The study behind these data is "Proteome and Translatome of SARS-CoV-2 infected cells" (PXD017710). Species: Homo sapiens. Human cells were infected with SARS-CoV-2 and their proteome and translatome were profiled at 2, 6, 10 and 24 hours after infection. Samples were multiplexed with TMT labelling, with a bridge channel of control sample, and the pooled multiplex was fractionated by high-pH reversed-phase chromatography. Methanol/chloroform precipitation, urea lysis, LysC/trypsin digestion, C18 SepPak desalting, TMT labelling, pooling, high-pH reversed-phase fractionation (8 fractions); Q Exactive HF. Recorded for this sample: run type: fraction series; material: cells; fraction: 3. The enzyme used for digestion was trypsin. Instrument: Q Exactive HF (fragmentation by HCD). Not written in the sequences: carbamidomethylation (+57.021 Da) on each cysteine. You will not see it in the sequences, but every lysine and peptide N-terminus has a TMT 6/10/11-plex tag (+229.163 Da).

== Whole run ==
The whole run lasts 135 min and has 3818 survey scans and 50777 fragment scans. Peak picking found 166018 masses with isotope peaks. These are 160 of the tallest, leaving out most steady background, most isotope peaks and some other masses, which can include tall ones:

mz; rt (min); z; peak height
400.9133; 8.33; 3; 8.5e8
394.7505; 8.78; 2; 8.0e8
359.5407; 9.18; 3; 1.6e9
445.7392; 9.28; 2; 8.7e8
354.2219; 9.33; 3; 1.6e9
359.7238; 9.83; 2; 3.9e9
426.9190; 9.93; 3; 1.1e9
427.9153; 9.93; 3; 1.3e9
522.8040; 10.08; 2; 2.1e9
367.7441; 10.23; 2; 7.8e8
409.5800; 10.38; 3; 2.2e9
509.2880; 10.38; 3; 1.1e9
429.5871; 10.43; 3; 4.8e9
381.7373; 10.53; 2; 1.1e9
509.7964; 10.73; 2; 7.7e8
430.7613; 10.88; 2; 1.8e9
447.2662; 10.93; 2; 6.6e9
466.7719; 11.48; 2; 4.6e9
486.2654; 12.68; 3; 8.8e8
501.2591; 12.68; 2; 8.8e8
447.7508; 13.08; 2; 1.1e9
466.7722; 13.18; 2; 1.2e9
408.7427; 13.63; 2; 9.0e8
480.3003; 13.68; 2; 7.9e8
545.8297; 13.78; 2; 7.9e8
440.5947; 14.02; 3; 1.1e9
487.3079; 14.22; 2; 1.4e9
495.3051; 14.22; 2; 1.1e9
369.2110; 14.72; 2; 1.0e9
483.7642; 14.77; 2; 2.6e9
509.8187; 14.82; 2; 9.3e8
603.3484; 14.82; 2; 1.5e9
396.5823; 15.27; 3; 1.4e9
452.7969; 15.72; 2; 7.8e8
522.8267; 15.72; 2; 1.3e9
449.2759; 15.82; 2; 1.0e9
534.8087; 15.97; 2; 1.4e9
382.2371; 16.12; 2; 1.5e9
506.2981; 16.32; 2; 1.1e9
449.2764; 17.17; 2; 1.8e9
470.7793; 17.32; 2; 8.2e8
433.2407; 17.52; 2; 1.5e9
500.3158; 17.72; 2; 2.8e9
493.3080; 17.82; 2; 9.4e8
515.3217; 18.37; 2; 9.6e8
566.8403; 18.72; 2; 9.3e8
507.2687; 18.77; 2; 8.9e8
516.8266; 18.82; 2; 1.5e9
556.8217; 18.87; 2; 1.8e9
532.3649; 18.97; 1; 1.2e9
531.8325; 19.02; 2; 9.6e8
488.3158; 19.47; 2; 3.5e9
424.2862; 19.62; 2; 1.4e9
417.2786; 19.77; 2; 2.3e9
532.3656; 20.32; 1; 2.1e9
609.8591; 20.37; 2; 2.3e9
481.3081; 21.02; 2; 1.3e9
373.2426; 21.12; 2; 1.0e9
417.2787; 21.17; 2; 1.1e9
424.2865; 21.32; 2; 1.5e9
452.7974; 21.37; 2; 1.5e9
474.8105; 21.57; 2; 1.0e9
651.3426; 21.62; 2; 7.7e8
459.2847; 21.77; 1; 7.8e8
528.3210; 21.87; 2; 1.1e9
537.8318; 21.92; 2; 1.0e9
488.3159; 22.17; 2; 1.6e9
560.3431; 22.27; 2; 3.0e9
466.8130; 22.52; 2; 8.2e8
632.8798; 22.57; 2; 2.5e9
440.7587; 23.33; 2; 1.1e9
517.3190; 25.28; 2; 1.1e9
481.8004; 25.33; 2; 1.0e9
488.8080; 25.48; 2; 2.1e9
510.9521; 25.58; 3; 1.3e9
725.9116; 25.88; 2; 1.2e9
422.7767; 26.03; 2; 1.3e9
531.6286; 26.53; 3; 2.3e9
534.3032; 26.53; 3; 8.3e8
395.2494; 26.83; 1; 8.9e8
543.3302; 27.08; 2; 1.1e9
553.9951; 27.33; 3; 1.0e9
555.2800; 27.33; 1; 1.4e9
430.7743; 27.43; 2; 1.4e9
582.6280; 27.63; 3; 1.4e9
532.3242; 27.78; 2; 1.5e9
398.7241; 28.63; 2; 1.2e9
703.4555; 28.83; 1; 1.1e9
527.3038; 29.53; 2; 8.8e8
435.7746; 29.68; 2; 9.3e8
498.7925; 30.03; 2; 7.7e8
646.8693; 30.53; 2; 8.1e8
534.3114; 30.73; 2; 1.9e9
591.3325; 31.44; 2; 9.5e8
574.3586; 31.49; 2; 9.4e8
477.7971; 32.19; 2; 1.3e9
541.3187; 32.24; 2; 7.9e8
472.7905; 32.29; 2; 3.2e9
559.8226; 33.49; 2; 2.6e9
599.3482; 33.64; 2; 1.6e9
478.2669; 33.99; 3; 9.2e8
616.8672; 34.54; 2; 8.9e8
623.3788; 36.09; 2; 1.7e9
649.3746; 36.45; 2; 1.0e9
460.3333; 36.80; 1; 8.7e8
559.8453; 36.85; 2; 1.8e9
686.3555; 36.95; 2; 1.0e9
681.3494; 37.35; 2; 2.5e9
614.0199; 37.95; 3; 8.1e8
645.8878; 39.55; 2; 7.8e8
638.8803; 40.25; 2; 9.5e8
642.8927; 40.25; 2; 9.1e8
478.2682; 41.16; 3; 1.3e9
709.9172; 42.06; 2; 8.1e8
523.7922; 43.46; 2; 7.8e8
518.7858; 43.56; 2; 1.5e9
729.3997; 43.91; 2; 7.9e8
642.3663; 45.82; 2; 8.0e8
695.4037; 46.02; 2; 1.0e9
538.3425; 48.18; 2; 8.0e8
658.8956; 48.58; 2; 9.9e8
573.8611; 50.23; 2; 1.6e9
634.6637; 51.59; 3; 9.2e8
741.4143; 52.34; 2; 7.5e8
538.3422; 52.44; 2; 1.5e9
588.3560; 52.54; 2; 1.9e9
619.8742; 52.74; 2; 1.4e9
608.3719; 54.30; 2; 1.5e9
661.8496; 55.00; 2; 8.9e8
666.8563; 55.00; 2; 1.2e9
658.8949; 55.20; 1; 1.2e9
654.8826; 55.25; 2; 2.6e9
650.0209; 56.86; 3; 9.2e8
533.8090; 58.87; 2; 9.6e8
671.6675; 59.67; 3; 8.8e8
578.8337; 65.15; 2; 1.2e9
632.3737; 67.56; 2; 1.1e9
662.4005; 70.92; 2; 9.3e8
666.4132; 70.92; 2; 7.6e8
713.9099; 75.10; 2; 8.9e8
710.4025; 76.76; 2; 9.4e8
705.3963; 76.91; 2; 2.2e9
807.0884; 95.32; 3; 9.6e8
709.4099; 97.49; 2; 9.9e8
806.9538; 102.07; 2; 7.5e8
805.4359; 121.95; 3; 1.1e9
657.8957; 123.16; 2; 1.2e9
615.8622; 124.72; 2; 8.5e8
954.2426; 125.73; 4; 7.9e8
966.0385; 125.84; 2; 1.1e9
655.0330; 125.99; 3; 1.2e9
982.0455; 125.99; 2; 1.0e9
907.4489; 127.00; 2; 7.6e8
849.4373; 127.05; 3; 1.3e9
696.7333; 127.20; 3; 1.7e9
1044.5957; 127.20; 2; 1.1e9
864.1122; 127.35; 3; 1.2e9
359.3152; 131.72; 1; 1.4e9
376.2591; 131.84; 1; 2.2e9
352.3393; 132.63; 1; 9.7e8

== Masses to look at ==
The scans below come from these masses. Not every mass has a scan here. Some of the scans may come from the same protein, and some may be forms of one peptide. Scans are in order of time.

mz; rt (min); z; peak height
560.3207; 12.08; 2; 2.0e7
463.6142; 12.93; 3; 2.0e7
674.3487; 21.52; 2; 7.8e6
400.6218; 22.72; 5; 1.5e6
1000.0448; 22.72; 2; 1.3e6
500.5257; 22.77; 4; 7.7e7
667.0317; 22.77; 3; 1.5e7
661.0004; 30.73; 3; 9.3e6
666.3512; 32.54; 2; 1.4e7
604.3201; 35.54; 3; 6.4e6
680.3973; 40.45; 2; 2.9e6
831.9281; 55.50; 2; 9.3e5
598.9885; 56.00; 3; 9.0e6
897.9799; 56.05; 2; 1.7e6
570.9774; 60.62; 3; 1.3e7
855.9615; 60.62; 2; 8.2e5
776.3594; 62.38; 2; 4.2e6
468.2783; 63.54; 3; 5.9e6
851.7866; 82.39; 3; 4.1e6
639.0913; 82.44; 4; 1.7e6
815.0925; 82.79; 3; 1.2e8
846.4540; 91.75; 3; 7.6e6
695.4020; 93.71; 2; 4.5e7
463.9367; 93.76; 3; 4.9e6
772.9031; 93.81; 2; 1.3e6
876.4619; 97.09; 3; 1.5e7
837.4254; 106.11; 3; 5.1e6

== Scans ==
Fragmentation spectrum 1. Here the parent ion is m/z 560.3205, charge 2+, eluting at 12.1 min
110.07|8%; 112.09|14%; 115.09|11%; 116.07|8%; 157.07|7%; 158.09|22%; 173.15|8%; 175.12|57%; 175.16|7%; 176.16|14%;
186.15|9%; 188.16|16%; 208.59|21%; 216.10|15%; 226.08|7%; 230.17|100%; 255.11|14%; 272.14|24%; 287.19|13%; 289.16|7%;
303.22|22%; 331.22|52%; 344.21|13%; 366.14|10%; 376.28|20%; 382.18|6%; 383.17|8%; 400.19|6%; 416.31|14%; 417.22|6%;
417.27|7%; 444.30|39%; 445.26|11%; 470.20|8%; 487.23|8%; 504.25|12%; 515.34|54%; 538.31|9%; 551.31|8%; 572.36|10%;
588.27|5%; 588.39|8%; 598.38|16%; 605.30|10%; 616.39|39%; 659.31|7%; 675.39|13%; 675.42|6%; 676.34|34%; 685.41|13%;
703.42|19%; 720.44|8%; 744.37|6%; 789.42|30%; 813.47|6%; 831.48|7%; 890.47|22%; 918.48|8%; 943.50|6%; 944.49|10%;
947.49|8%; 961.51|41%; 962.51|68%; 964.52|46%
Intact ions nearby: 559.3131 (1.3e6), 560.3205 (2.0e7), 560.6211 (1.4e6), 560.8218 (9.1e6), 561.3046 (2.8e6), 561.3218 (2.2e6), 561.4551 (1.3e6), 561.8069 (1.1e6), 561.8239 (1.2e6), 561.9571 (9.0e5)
Possible peptides:
  TIATSQNR | 99%
From: Prohibitin-2 (PHB2, Q99623)
Peak labels:
175.12: y1
289.16: y2
417.22: y3
504.25: y4
605.30: y5
676.34: y6
789.42: y7
331.22: b1
444.30: b2
515.34: b3
616.39: b4
703.42: b5
831.48: b6
158.09: y1-NH3
272.14: y2-NH3
400.19: y3-NH3
487.23: y4-NH3
588.27: y5-NH3
659.31: y6-NH3
598.38: b4-H2O
685.41: b5-H2O
813.47: b6-H2O
303.22: a1
416.31: a2
588.39: a4
675.42: a5
551.31: precursor-H2O++
216.10: int. SQ
112.09: immonium R-NH3
230.17: whole tag

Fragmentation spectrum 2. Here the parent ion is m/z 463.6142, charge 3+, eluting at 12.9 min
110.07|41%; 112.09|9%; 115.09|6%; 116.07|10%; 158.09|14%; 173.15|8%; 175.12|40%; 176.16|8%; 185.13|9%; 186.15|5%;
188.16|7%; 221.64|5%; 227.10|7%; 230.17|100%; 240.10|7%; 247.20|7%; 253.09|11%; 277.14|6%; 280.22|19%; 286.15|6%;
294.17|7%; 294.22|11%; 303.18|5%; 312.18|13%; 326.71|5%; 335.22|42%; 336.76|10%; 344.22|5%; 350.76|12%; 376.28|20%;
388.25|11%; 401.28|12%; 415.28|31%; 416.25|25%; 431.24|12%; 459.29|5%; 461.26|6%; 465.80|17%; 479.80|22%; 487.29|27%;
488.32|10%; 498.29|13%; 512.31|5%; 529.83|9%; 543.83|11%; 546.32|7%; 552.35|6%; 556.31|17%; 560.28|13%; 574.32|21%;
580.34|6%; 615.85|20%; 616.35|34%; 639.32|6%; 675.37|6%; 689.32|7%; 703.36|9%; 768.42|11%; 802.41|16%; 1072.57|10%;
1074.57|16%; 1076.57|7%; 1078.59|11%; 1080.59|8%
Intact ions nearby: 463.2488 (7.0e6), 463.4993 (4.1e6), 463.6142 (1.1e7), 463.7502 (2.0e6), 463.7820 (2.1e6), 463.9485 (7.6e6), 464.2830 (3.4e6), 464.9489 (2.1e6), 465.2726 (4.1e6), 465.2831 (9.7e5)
Possible peptides:
  KLEEQQR | 99%
From: Nucleobindin-1 (NUCB1, Q02818) (or a close relative)
Peak labels:
175.12: y1
303.18: y2
431.24: y3
560.28: y4
689.32: y5
802.41: y6
294.22: b1++
350.76: b2++
415.28: b3++
479.80: b4++
543.83: b5++
158.09: y1-NH3
286.15: y2-NH3
112.09: immonium R-NH3
230.17: whole tag

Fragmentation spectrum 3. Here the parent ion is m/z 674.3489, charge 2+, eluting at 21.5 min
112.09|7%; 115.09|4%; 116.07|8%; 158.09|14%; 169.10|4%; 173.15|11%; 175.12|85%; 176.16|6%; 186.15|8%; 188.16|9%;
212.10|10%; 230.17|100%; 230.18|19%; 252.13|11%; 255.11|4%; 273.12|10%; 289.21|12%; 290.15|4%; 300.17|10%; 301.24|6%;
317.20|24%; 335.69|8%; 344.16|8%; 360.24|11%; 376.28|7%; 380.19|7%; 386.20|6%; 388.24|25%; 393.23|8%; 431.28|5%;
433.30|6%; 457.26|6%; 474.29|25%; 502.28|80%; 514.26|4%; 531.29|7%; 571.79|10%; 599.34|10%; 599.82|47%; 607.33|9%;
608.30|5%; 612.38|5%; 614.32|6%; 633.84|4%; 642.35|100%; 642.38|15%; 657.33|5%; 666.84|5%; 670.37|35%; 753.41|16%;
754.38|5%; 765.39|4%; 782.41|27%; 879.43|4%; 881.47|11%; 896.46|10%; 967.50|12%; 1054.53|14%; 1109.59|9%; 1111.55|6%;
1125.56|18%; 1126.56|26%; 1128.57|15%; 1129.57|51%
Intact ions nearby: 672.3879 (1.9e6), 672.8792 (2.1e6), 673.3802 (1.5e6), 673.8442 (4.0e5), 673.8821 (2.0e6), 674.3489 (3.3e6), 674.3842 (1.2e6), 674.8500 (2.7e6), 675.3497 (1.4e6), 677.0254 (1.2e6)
Possible peptides:
  SANPAM[Oxidation]QLDR | 99%
From: Peflin (PEF1, Q9UBV8)
Peak labels:
175.12: y1
290.15: y2
531.29: y4
317.20: b1
388.24: b2
502.28: b3
599.34: b4
670.37: b5
158.09: y1-NH3
273.12: y2-NH3
386.20: y3-NH3
514.26: y4-NH3
614.32: y5-CH4SO
782.41: y7-CH4SO
896.46: y8-CH4SO
967.50: y9-CH4SO
753.41: b6-CH4SO
881.47: b7-CH4SO
289.21: a1
360.24: a2
474.29: a3
642.38: a5
642.35: precursor-CH4SO++
112.09: immonium R-NH3
230.17: whole tag

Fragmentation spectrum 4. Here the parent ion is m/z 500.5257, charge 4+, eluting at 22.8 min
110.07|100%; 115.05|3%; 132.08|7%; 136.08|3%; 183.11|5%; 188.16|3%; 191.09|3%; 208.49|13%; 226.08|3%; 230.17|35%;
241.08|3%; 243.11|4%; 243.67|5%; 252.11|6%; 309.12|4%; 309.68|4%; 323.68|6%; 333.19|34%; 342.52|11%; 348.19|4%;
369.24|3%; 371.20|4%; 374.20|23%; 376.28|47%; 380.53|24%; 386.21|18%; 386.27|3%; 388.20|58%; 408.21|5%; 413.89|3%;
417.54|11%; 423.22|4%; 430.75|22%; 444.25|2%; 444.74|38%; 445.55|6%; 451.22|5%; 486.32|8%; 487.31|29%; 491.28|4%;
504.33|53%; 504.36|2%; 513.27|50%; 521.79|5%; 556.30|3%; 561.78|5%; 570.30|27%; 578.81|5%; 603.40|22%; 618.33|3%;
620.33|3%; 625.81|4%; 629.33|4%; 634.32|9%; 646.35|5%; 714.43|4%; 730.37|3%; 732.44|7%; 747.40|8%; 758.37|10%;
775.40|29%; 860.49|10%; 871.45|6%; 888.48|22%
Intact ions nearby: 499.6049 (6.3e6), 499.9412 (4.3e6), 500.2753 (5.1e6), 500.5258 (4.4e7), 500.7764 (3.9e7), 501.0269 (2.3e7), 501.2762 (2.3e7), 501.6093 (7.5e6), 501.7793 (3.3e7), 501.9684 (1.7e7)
Possible peptides:
  RMEELHNQEVQK | 99%
From: Non-POU domain-containing octamer-binding protein (NONO, Q15233)
Peak labels:
376.28: y1
504.33: y2
603.40: y3
732.44: y4
386.27: b1
646.35: b3
323.68: b3++
775.40: b4
388.20: b4++
888.48: b5
444.74: b5++
513.27: b6++
342.52: b6+++
570.30: b7++
380.53: b7+++
634.32: b8++
423.22: b8+++
486.32: y2-H2O
487.31: y2-NH3
714.43: y4-H2O
629.33: b3-NH3
758.37: b4-NH3
871.45: b5-NH3
561.78: b7-NH3++
625.81: b8-NH3++
747.40: a4
860.49: a5
243.11: int. NQ
252.11: int. HN
110.07: immonium H
230.17: whole tag

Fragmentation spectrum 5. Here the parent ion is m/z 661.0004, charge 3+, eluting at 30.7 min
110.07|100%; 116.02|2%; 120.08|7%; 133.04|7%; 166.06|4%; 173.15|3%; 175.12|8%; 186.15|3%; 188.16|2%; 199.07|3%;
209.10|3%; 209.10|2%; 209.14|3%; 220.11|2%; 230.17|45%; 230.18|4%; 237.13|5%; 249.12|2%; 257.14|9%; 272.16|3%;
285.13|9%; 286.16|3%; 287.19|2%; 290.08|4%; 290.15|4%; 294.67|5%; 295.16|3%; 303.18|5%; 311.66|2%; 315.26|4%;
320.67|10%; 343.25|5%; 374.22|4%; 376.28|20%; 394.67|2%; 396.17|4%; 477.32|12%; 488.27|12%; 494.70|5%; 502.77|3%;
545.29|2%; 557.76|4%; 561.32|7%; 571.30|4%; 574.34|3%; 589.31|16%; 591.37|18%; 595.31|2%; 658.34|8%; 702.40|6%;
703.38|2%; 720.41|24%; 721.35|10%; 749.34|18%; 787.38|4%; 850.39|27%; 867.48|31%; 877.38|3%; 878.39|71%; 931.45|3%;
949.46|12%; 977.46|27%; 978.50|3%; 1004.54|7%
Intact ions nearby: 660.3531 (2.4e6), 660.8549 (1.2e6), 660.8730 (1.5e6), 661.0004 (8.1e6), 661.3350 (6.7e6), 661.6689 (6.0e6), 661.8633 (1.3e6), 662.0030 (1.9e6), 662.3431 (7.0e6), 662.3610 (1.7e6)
Possible peptides:
  GSNTCEVHFENTK | 99%
From: Complex I assembly factor ACAD9, mitochondrial (ACAD9, Q9H845)
Peak labels:
376.28: y1
477.32: y2
591.37: y3
720.41: y4
867.48: y5
1004.54: y6
502.77: y6++
287.19: b1
374.22: b2
488.27: b3
589.31: b4
749.34: b5
878.39: b6
977.46: b7
557.76: b8++
574.34: y3-NH3
702.40: y4-H2O
703.38: y4-NH3
571.30: b4-H2O
561.32: a4
721.35: a5
850.39: a6
949.46: a7
209.14: int. VH-CO
237.13: int. VH
257.14: int. HF-CO
285.13: int. HF
290.08: int. CE
110.07: immonium H
120.08: immonium F
133.04: immonium C(cam)
230.17: whole tag

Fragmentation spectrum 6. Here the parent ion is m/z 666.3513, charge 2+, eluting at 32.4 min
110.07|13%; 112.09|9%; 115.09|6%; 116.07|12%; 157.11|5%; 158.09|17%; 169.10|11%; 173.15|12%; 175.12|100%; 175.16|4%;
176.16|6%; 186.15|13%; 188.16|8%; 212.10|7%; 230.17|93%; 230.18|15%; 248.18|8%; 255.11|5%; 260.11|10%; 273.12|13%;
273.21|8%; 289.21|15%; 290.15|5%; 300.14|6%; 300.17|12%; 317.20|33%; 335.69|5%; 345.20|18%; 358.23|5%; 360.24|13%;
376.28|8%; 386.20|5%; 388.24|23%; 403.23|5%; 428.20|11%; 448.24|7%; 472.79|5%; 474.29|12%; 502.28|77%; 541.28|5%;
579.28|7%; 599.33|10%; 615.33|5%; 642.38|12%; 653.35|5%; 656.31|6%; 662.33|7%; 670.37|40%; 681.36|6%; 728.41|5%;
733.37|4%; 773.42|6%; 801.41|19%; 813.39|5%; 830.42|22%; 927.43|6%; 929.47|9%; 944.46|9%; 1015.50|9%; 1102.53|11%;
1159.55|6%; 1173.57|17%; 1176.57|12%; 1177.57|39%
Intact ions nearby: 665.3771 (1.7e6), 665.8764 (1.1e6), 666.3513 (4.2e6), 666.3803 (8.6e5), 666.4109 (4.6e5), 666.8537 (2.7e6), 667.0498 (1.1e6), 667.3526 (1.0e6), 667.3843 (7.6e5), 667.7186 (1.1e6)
Relative to scan 3, this peptide measures about 16.00 Da lighter. The peaks in common include scan 3's b1, b2, b3, b4, b5, y1 and y2.
Possible peptides:
  SANPAMQLDR | 99%
From: Peflin (PEF1, Q9UBV8)
Peak labels:
175.12: y1
290.15: y2
403.23: y3
662.33: y5
733.37: y6
830.42: y7
944.46: y8
1015.50: y9
317.20: b1
388.24: b2
502.28: b3
599.33: b4
670.37: b5
801.41: b6
929.47: b7
157.11: y1-H2O
158.09: y1-NH3
273.12: y2-NH3
386.20: y3-NH3
813.39: y7-NH3
927.43: y8-NH3
653.35: b5-NH3
289.21: a1
360.24: a2
474.29: a3
642.38: a5
773.42: a6
169.10: int. PA
212.10: int. NP
260.11: int. MQ
300.14: int. PAM
428.20: int. PAMQ
541.28: int. PAMQL
656.31: int. PAMQLD
112.09: immonium R-NH3
230.17: whole tag

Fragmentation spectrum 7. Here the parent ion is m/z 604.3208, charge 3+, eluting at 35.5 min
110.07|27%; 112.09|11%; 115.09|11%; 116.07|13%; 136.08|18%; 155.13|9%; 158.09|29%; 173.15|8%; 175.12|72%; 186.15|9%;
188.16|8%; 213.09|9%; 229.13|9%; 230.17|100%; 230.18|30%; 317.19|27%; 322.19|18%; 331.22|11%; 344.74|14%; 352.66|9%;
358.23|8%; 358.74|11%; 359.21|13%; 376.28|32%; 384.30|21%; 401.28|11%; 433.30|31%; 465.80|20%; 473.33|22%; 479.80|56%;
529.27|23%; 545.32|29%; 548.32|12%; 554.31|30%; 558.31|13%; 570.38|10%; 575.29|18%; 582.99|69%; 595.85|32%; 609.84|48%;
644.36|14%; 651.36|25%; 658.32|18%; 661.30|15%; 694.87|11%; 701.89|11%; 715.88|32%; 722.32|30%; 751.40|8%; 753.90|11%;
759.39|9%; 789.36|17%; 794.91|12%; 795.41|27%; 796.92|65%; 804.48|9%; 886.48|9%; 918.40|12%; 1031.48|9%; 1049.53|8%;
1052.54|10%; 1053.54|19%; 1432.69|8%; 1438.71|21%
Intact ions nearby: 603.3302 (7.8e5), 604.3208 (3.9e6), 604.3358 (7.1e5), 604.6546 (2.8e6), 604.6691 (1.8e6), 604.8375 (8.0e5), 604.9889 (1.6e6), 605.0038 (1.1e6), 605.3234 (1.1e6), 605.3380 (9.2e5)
Possible peptides:
  EKLEMEM[Oxidation]EAAR | 99%
From: Non-POU domain-containing octamer-binding protein (NONO, Q15233)
Peak labels:
175.12: y1
317.19: y3
359.21: b1
358.74: b2++
479.80: b4++
545.32: b5++
609.84: b6++
158.09: y1-NH3
229.13: y2-NH3
529.27: y5-CH4SO
789.36: y7-CH4SO
918.40: y8-CH4SO
1031.48: y9-CH4SO
331.22: a1
582.99: precursor-CH4SO+++
112.09: immonium R-NH3
230.17: whole tag

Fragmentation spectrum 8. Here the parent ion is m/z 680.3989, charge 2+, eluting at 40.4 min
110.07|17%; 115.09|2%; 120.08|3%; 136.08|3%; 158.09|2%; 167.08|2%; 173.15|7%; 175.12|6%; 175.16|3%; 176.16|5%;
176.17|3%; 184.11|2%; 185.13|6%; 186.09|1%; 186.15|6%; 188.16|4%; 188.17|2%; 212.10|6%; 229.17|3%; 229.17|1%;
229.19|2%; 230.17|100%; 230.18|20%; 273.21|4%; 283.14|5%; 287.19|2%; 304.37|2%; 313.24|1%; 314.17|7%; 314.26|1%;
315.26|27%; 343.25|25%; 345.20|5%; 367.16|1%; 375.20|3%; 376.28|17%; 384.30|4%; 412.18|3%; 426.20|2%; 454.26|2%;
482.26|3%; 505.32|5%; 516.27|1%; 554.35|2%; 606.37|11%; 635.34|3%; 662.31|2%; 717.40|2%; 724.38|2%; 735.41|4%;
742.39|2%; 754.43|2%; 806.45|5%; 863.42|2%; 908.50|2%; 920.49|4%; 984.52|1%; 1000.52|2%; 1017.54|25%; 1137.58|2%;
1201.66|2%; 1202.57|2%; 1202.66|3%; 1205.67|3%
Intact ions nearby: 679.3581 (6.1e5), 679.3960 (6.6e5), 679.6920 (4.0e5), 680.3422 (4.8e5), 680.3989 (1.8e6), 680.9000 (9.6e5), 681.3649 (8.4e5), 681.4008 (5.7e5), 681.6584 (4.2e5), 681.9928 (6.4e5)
Possible peptides:
  LPNAETEK | 99%
From: Transmembrane protein 186 (TMEM186, Q96B77)
Peak labels:
376.28: y1
505.32: y2
606.37: y3
735.41: y4
806.45: y5
920.49: y6
1017.54: y7
343.25: b1
554.35: b3
754.43: b5
984.52: b7
717.40: y4-H2O
1000.52: y7-NH3
315.26: a1
283.14: int. PNA
412.18: int. PNAE
230.17: whole tag

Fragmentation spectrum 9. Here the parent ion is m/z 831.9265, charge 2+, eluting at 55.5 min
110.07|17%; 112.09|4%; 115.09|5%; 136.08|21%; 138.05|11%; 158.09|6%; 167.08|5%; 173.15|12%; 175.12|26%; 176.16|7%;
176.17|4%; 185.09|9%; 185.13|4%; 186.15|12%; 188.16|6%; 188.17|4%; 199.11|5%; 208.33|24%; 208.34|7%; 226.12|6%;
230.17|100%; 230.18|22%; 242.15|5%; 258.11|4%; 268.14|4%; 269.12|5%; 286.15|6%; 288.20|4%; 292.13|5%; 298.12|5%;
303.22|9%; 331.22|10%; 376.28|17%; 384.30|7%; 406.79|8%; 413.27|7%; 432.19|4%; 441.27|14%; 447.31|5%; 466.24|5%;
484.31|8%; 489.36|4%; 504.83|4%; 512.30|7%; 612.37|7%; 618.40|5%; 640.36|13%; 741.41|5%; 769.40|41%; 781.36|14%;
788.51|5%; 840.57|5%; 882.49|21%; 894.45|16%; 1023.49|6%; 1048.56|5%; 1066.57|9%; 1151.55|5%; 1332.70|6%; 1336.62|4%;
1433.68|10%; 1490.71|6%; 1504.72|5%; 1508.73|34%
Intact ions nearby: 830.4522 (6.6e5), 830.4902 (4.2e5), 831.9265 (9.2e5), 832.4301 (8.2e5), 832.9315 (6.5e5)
Possible peptides:
  PNAQELPSMYQR | 99%
From: Prohibitin-2 (PHB2, Q99623)
Peak labels:
175.12: y1
466.24: y3
781.36: y6
894.45: y7
1023.49: y8
1151.55: y9
1336.62: y11
441.27: b2
512.30: b3
640.36: b4
769.40: b5
882.49: b6
1066.57: b8
158.09: y1-NH3
286.15: y2-NH3
1048.56: b8-H2O
413.27: a2
484.31: a3
612.37: a4
741.41: a5
112.09: immonium R-NH3
136.08: immonium Y
230.17: whole tag

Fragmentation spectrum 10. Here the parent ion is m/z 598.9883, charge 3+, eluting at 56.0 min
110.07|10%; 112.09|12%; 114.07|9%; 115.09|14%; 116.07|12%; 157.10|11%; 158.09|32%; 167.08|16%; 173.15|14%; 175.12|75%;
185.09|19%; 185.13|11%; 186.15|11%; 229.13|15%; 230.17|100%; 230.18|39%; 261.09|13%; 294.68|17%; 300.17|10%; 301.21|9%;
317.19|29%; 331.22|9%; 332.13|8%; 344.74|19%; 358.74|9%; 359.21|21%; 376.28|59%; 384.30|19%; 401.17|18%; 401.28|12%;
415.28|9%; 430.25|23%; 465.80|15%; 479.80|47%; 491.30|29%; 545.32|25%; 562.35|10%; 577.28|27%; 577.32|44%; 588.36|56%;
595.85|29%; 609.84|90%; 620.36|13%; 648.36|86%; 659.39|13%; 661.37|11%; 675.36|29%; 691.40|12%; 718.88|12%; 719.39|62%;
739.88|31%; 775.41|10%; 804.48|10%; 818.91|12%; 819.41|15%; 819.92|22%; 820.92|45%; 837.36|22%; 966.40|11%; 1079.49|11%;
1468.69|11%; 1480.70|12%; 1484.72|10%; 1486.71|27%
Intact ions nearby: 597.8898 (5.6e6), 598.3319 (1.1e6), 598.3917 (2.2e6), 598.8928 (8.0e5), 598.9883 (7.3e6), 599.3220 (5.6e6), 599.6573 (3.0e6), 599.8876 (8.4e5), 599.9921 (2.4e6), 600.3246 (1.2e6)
Compared with scan 7, this peptide measures about 16.00 Da lighter. Shared peaks include that scan's b1, b2++, b4++, b5++, b6++, y1 and y3.
Possible peptides:
  EKLEMEMEAAR | 99%
From: Non-POU domain-containing octamer-binding protein (NONO, Q15233)
Peak labels:
175.12: y1
317.19: y3
577.28: y5
837.36: y7
966.40: y8
1079.49: y9
718.88: y10++
359.21: b1
358.74: b2++
415.28: b3++
479.80: b4++
545.32: b5++
609.84: b6++
675.36: b7++
739.88: b8++
775.41: b9++
158.09: y1-NH3
229.13: y2-NH3
300.17: y3-NH3
331.22: a1
332.13: int. MEA
112.09: immonium R-NH3
230.17: whole tag

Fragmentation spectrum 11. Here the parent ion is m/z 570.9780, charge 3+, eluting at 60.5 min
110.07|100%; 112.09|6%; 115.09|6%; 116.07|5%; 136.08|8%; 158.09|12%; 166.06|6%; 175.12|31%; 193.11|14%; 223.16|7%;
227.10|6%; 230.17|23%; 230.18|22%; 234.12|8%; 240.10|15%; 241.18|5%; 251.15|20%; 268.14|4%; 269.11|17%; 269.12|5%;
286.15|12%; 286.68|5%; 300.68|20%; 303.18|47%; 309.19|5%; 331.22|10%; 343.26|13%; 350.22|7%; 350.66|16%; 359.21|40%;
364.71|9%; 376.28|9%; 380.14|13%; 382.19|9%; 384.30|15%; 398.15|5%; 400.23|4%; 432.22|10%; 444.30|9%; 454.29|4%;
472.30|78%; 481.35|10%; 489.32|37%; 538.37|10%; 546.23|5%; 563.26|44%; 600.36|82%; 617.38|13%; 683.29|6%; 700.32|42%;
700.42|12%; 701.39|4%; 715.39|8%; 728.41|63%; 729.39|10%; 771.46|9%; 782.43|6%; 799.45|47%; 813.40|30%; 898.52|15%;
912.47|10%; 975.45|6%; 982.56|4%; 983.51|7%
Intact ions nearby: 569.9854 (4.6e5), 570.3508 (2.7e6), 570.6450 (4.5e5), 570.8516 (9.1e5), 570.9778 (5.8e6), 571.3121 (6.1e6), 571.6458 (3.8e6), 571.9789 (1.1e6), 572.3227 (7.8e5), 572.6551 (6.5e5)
Possible peptides:
  ELQQAVLHMEQR | 99%
From: Nucleobindin-1 (NUCB1, Q02818)
Peak labels:
175.12: y1
303.18: y2
432.22: y3
563.26: y4
700.32: y5
350.66: y5++
813.40: y6
912.47: y7
983.51: y8
359.21: b1
472.30: b2
600.36: b3
728.41: b4
799.45: b5
898.52: b6
158.09: y1-NH3
286.15: y2-NH3
546.23: y4-NH3
683.29: y5-NH3
454.29: b2-H2O
782.43: b5-NH3
331.22: a1
444.30: a2
700.42: a4
771.46: a5
223.16: int. LH-CO
251.15: int. LH
269.11: int. HM
350.22: int. VLH
380.14: int. HME-H2O
382.19: int. LHM
398.15: int. HME
110.07: immonium H
112.09: immonium R-NH3
230.17: whole tag

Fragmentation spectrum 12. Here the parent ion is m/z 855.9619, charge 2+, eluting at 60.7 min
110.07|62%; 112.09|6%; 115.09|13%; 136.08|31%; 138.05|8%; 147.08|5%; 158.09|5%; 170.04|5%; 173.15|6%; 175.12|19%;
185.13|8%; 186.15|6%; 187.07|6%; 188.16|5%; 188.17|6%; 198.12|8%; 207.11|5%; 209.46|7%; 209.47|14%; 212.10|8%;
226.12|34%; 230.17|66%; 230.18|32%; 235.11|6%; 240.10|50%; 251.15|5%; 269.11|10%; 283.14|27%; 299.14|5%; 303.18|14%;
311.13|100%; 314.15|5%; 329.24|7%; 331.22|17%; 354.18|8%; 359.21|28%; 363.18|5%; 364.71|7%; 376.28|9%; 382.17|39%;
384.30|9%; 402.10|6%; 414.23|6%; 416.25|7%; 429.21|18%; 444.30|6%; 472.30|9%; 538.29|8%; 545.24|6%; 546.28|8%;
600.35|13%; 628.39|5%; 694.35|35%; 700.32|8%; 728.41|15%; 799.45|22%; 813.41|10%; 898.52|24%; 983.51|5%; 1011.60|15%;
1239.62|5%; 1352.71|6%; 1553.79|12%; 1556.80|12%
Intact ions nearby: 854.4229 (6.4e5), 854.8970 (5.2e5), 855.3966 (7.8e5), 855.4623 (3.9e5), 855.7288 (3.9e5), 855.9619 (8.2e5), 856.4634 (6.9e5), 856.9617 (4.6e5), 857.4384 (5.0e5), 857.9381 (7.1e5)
Same neutral mass as scan 11, in a different charge state and at about the same time. The peaks in common include scan 11's b4, b5, b6, y1, y2, y5, y6 and y8.
Possible peptides:
  ELQQAVLHMEQR | 99%
From: Nucleobindin-1 (NUCB1, Q02818)
Peak labels:
175.12: y1
303.18: y2
700.32: y5
813.41: y6
983.51: y8
1239.62: y10
1352.71: y11
359.21: b1
472.30: b2
600.35: b3
728.41: b4
799.45: b5
898.52: b6
1011.60: b7
158.09: y1-NH3
331.22: a1
444.30: a2
110.07: immonium H
112.09: immonium R-NH3
230.17: whole tag

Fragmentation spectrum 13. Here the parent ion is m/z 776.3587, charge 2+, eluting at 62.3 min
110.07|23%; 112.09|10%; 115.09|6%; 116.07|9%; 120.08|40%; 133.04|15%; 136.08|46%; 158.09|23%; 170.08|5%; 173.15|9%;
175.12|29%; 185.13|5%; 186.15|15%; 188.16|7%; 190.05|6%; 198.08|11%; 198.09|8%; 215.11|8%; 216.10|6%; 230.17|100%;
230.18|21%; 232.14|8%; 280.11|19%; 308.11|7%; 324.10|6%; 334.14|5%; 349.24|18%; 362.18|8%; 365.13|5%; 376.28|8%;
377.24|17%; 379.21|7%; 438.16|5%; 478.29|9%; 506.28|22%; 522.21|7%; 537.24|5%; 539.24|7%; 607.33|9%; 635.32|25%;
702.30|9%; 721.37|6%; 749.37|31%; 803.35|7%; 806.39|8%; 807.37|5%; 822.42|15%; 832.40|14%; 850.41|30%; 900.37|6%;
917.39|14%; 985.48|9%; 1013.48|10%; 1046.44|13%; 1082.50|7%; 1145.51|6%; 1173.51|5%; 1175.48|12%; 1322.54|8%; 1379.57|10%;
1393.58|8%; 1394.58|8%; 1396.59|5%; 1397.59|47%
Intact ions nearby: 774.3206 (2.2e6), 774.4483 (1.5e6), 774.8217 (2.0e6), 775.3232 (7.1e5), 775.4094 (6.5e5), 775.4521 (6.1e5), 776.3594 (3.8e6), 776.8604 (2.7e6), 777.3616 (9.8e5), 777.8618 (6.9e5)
Possible peptides:
  FEENTYCFGR | 99%
From: Complex I assembly factor ACAD9, mitochondrial (ACAD9, Q9H845)
Peak labels:
175.12: y1
232.14: y2
379.21: y3
539.24: y4
702.30: y5
803.35: y6
917.39: y7
1046.44: y8
1175.48: y9
377.24: b1
506.28: b2
635.32: b3
749.37: b4
850.41: b5
1013.48: b6
1173.51: b7
158.09: y1-NH3
215.11: y2-NH3
362.18: y3-NH3
522.21: y4-NH3
900.37: y7-NH3
832.40: b5-H2O
349.24: a1
478.29: a2
607.33: a3
721.37: a4
822.42: a5
985.48: a6
1145.51: a7
198.09: int. NT-H2O
216.10: int. NT
280.11: int. CF-CO
308.11: int. CF
324.10: int. YC
365.13: int. CFG
112.09: immonium R-NH3
120.08: immonium F
133.04: immonium C(cam)
136.08: immonium Y
230.17: whole tag

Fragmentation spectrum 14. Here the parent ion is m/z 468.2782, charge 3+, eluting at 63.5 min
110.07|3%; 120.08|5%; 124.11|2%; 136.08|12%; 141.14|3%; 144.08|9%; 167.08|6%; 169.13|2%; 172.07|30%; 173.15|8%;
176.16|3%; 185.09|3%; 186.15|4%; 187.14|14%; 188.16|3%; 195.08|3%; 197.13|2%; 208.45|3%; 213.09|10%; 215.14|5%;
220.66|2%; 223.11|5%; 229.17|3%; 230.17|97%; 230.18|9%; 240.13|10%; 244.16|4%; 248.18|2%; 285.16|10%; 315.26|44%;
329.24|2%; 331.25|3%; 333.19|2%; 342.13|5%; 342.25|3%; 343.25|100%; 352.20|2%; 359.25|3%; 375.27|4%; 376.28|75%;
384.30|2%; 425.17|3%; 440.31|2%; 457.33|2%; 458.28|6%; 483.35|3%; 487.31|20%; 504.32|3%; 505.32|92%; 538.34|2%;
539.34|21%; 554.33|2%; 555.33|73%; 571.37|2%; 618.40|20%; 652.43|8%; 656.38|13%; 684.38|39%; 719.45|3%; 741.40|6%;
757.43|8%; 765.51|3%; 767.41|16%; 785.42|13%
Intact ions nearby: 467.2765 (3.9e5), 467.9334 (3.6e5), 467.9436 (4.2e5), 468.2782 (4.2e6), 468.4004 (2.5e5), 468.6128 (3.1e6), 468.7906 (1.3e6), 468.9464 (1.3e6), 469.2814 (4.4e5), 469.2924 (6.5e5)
Possible peptides:
  IPDETLEK | 99%
From: Complex I assembly factor ACAD9, mitochondrial (ACAD9, Q9H845)
Peak labels:
376.28: y1
505.32: y2
618.40: y3
719.45: y4
343.25: b1
440.31: b2
555.33: b3
684.38: b4
785.42: b5
359.25: y1-NH3
487.31: y2-H2O
244.16: y2-H2O++
767.41: b5-H2O
315.26: a1
656.38: a4
757.43: a5
185.09: int. PD-CO
187.14: int. TL-CO
197.13: int. TL-H2O
213.09: int. PD
215.14: int. TL
342.13: int. PDE
230.17: whole tag

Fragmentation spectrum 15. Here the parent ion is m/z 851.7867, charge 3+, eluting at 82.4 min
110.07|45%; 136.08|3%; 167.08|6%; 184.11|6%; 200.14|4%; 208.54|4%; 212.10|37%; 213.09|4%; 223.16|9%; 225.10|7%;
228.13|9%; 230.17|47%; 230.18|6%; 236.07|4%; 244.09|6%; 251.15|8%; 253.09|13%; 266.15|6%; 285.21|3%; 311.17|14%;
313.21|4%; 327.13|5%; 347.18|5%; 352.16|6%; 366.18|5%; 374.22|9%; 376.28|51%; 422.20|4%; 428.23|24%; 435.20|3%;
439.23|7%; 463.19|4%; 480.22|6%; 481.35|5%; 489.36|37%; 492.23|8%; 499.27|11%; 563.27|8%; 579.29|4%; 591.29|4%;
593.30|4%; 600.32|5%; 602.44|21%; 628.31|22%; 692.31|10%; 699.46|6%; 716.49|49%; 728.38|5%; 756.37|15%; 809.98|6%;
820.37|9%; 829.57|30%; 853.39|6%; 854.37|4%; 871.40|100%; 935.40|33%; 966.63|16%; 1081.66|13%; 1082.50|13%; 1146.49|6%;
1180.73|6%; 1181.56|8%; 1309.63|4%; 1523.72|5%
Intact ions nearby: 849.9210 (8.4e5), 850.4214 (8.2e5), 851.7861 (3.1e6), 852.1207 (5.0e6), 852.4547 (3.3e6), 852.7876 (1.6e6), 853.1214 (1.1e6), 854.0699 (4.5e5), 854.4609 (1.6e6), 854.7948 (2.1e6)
Possible peptides:
  M[Oxidation]DAEQDPNVQVDHLNLLK | 99%
From: Nucleobindin-1 (NUCB1, Q02818)
Peak labels:
376.28: y1
489.36: y2
602.44: y3
716.49: y4
829.57: y5
966.63: y6
1081.66: y7
1180.73: y8
809.98: y12++
492.23: b2
563.27: b3
692.31: b4
820.37: b5
935.40: b6
1146.49: b8
699.46: y4-NH3
428.23: b2-CH4SO
499.27: b3-CH4SO
628.31: b4-CH4SO
756.37: b5-CH4SO
871.40: b6-CH4SO
1082.50: b8-CH4SO
1181.56: b9-CH4SO
1309.63: b10-CH4SO
1523.72: b12-CH4SO
854.37: b13-NH3++
184.11: int. PN-CO
200.14: int. VQ-CO
212.10: int. PN
213.09: int. DP
223.16: int. HL-CO
225.10: int. DH-CO
228.13: int. VQ
244.09: int. QD
251.15: int. HL
253.09: int. DH
311.17: int. PNV
327.13: int. DPN
352.16: int. VDH
366.18: int. DHL
439.23: int. PNVQ
480.22: int. QVDH
110.07: immonium H
230.17: whole tag

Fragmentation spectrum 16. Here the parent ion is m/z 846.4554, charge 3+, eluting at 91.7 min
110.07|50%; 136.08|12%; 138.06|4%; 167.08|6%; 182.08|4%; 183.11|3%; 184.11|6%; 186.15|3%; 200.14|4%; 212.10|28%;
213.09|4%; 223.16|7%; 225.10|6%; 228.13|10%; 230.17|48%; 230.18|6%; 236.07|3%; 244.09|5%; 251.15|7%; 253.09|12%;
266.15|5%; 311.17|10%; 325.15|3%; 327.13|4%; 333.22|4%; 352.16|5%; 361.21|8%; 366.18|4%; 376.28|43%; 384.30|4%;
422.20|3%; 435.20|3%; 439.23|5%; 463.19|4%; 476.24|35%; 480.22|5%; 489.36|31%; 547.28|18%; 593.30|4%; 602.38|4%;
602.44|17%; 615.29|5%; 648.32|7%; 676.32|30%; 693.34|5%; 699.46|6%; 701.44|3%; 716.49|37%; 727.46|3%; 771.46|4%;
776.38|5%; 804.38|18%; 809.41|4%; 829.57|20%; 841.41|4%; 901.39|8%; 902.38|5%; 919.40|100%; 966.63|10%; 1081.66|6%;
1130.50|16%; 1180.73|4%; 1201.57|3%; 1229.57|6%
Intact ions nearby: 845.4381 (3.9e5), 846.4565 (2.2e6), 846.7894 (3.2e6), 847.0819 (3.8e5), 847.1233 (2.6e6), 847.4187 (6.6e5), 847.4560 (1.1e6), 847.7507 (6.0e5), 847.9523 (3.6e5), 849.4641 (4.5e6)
Compared with scan 15, the neutral mass is about 15.99 Da lighter. Recurring here: scan 15's y1, y2, y3, y4, y5, y6, y7 and y8. Shifted by that mass: that scan's b2 to 476.24, b3 to 547.28, b4 to 676.32, b5 to 804.38, b6 to 919.40.
Possible peptides:
  MDAEQDPNVQVDHLNLLK | 99%
From: Nucleobindin-1 (NUCB1, Q02818)
Peak labels:
376.28: y1
489.36: y2
602.44: y3
716.49: y4
829.57: y5
966.63: y6
1081.66: y7
1180.73: y8
361.21: b1
476.24: b2
547.28: b3
676.32: b4
804.38: b5
919.40: b6
1130.50: b8
1229.57: b9
699.46: y4-NH3
901.39: b6-H2O
902.38: b6-NH3
333.22: a1
648.32: a4
776.38: a5
1201.57: a9
184.11: int. PN-CO
200.14: int. VQ-CO
212.10: int. PN
213.09: int. DP
223.16: int. HL-CO
225.10: int. DH-CO
228.13: int. VQ
244.09: int. QD
251.15: int. HL
253.09: int. DH
311.17: int. PNV
327.13: int. DPN
352.16: int. VDH
366.18: int. DHL
439.23: int. PNVQ
480.22: int. QVDH
110.07: immonium H
230.17: whole tag

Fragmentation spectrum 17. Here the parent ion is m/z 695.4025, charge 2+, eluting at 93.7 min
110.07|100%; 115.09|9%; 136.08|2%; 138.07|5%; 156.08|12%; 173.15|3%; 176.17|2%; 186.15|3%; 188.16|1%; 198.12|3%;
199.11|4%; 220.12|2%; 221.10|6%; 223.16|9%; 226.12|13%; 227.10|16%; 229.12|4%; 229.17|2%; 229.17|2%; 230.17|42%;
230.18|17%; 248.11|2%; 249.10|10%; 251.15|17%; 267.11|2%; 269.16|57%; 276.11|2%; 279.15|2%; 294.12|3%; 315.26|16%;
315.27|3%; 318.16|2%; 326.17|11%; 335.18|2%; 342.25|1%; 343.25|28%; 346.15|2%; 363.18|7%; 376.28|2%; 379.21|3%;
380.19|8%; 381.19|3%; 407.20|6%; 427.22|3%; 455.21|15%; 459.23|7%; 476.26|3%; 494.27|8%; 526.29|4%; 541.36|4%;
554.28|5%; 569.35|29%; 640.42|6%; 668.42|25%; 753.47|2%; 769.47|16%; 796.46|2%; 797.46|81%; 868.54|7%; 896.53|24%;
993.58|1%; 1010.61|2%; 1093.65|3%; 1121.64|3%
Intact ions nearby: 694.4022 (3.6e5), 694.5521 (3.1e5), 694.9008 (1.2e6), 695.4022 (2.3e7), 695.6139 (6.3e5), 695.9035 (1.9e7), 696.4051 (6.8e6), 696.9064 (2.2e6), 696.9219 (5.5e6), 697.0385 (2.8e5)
Possible peptides:
  LPEVEVPQHL | 99%
From: Nucleobindin-1 (NUCB1, Q02818)
Peak labels:
269.16: y2
494.27: y4
343.25: b1
569.35: b3
668.42: b4
797.46: b5
896.53: b6
993.58: b7
1121.64: b8
251.15: y2-H2O
379.21: y3-H2O
380.19: y3-NH3
476.26: y4-H2O
315.26: a1
541.36: a3
640.42: a4
769.47: a5
868.54: a6
1093.65: a8
198.12: int. PQ-CO
199.11: int. PE-CO
226.12: int. PQ
227.10: int. PE
229.12: int. EV
326.17: int. PEV
363.18: int. PQH
455.21: int. PEVE
554.28: int. PEVEV
110.07: immonium H
230.17: whole tag

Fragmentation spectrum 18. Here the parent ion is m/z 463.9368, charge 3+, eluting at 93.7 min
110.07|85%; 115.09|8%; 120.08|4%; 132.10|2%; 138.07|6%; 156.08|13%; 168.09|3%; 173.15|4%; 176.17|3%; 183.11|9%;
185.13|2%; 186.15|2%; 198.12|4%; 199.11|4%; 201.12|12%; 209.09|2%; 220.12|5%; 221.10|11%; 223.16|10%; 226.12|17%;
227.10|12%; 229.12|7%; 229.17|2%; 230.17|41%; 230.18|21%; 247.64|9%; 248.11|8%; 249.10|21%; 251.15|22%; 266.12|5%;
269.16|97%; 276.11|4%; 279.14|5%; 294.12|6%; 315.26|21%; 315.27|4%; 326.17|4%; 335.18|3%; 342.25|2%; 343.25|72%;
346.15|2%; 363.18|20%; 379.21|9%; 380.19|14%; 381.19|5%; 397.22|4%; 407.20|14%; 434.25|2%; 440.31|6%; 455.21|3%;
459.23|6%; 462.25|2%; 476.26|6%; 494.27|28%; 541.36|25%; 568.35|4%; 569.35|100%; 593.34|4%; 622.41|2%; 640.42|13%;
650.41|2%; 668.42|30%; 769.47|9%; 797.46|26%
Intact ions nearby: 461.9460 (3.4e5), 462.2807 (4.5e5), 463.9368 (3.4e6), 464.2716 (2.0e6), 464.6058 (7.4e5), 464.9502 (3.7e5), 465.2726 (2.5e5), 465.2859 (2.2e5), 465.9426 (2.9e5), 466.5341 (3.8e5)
Same neutral mass as scan 17, at another charge and at about the same time. The peaks in common include scan 17's b1, b3, b4, b5, y2 and y4.
Possible peptides:
  LPEVEVPQHL | 99%
From: Nucleobindin-1 (NUCB1, Q02818)
Peak labels:
132.10: y1
269.16: y2
397.22: y3
494.27: y4
247.64: y4++
593.34: y5
343.25: b1
440.31: b2
569.35: b3
668.42: b4
797.46: b5
251.15: y2-H2O
379.21: y3-H2O
380.19: y3-NH3
476.26: y4-H2O
650.41: b4-H2O
315.26: a1
541.36: a3
640.42: a4
769.47: a5
198.12: int. PQ-CO
199.11: int. PE-CO
201.12: int. EV-CO
209.09: int. PE-H2O
226.12: int. PQ
227.10: int. PE
229.12: int. EV
266.12: int. QH
326.17: int. PEV
363.18: int. PQH
455.21: int. PEVE
462.25: int. VPQH
110.07: immonium H
230.17: whole tag

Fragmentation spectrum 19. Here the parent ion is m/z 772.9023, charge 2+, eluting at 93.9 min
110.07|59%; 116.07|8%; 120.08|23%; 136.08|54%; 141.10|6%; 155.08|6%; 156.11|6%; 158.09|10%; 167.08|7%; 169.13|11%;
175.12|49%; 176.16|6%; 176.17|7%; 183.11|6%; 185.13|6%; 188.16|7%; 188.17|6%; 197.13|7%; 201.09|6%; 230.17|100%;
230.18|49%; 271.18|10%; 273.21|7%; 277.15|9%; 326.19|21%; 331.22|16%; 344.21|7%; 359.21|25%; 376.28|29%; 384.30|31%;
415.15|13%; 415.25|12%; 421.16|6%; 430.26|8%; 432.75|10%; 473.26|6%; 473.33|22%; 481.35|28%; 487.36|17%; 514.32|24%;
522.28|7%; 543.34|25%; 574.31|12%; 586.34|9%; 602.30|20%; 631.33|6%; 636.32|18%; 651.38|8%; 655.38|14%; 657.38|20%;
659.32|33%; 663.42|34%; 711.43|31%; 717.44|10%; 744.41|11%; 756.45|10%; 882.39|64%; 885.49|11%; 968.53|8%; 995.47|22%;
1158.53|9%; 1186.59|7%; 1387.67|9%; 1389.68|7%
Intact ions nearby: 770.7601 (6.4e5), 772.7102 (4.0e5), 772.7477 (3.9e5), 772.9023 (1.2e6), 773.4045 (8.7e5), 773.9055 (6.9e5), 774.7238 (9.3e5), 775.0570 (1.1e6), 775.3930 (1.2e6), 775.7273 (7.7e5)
Possible peptides:
  EYNMDLYVLR | 99%
From: Membrane-associated guanylate kinase, WW and PDZ domain-containing protein 1 (MAGI1, Q96QZ7)
Peak labels:
175.12: y1
663.42: y5
1186.59: y9
359.21: b1
522.28: b2
636.32: b3
882.39: b5
995.47: b6
1158.53: b7
158.09: y1-NH3
271.18: y2-NH3
331.22: a1
136.08: immonium Y
230.17: whole tag

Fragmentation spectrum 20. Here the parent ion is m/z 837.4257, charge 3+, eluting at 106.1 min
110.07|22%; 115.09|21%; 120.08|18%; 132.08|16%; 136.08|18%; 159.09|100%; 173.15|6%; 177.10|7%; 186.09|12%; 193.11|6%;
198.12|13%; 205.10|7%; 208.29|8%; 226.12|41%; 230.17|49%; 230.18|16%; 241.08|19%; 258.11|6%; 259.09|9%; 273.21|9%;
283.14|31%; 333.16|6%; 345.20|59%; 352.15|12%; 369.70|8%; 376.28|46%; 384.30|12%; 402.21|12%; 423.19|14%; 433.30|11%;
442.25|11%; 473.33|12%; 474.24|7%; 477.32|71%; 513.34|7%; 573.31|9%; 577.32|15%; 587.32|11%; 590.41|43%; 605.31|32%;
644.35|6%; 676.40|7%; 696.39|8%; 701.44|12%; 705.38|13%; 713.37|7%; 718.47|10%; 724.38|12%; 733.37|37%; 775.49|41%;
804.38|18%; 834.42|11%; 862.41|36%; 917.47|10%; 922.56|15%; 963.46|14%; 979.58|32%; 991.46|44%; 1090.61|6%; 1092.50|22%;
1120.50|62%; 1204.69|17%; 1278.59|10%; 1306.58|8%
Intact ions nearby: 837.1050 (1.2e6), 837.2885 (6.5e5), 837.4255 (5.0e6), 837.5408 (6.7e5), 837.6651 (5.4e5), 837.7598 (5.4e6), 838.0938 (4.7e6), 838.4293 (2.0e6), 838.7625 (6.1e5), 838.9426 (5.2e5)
Possible peptides:
  DPYQEEEWPQGFGQLTK | 99%
From: Lysosomal acid phosphatase (ACP2, P11117)
Peak labels:
376.28: y1
477.32: y2
590.41: y3
718.47: y4
775.49: y5
922.56: y6
979.58: y7
1204.69: y9
345.20: b1
442.25: b2
605.31: b3
733.37: b4
862.41: b5
991.46: b6
1120.50: b7
1306.58: b8
701.44: y4-NH3
1090.61: y8-NH3
577.32: a3
705.38: a4
834.42: a5
963.46: a6
1092.50: a7
1278.59: a8
177.10: int. GF-CO
186.09: int. QG
198.12: int. PQ-CO
205.10: int. GF
226.12: int. PQ
241.08: int. EE-H2O
258.11: int. QE
259.09: int. EE
283.14: int. PQG
333.16: int. QGF
120.08: immonium F
136.08: immonium Y
159.09: immonium W
230.17: whole tag

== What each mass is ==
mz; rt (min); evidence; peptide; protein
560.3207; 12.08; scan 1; TIATSQNR; PHB2
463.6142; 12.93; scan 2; KLEEQQR; NUCB1 (or a close relative)
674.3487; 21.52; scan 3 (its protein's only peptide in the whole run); SANPAM[Oxidation]QLDR; PEF1 (rests on one peptide)
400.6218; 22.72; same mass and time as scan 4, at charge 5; RMEELHNQEVQK; NONO
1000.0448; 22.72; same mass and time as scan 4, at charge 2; RMEELHNQEVQK; NONO
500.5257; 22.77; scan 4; RMEELHNQEVQK; NONO
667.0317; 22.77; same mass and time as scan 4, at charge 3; RMEELHNQEVQK; NONO
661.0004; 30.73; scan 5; GSNTCEVHFENTK; ACAD9
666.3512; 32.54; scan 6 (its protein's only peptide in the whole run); SANPAMQLDR; PEF1 (rests on one peptide)
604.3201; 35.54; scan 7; EKLEMEM[Oxidation]EAAR; NONO
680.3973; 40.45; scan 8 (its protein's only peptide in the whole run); LPNAETEK; TMEM186 (rests on one peptide)
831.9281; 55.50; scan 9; PNAQELPSMYQR; PHB2
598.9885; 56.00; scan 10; EKLEMEMEAAR; NONO
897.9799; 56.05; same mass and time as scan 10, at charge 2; EKLEMEMEAAR; NONO
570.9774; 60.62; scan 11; ELQQAVLHMEQR; NUCB1
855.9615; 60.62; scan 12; ELQQAVLHMEQR; NUCB1
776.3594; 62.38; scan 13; FEENTYCFGR; ACAD9
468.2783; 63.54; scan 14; IPDETLEK; ACAD9
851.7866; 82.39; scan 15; M[Oxidation]DAEQDPNVQVDHLNLLK; NUCB1
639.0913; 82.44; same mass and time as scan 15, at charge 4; M[Oxidation]DAEQDPNVQVDHLNLLK; NUCB1
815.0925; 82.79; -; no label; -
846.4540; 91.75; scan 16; MDAEQDPNVQVDHLNLLK; NUCB1
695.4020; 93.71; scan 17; LPEVEVPQHL; NUCB1
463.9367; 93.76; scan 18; LPEVEVPQHL; NUCB1
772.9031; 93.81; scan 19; EYNMDLYVLR; MAGI1
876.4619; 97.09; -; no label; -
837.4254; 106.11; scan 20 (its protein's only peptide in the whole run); DPYQEEEWPQGFGQLTK; ACP2 (rests on one peptide)

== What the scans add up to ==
- Scans 1 and 9: 2 peptides of Prohibitin-2 (PHB2, Q99623). These scans cover residues 112-123 and 263-270 of its 299 residues.
- Scans 2, 11, 12, 15, 16, 17 and 18: 4 peptides of Nucleobindin-1 (NUCB1, Q02818). These scans cover residues 119-136, 205-211, 388-399 and 452-461 of its 461 residues. 1 of the peptides could also come from a close relative.
- Scans 4, 7 and 10: 2 peptides of Non-POU domain-containing octamer-binding protein (NONO, Q15233). These scans cover residues 294-304 and 325-336 of its 471 residues.
- Scans 5, 13 and 14: 3 peptides of Complex I assembly factor ACAD9, mitochondrial (ACAD9, Q9H845). These scans cover residues 93-100, 267-279 and 501-510 of its 621 residues.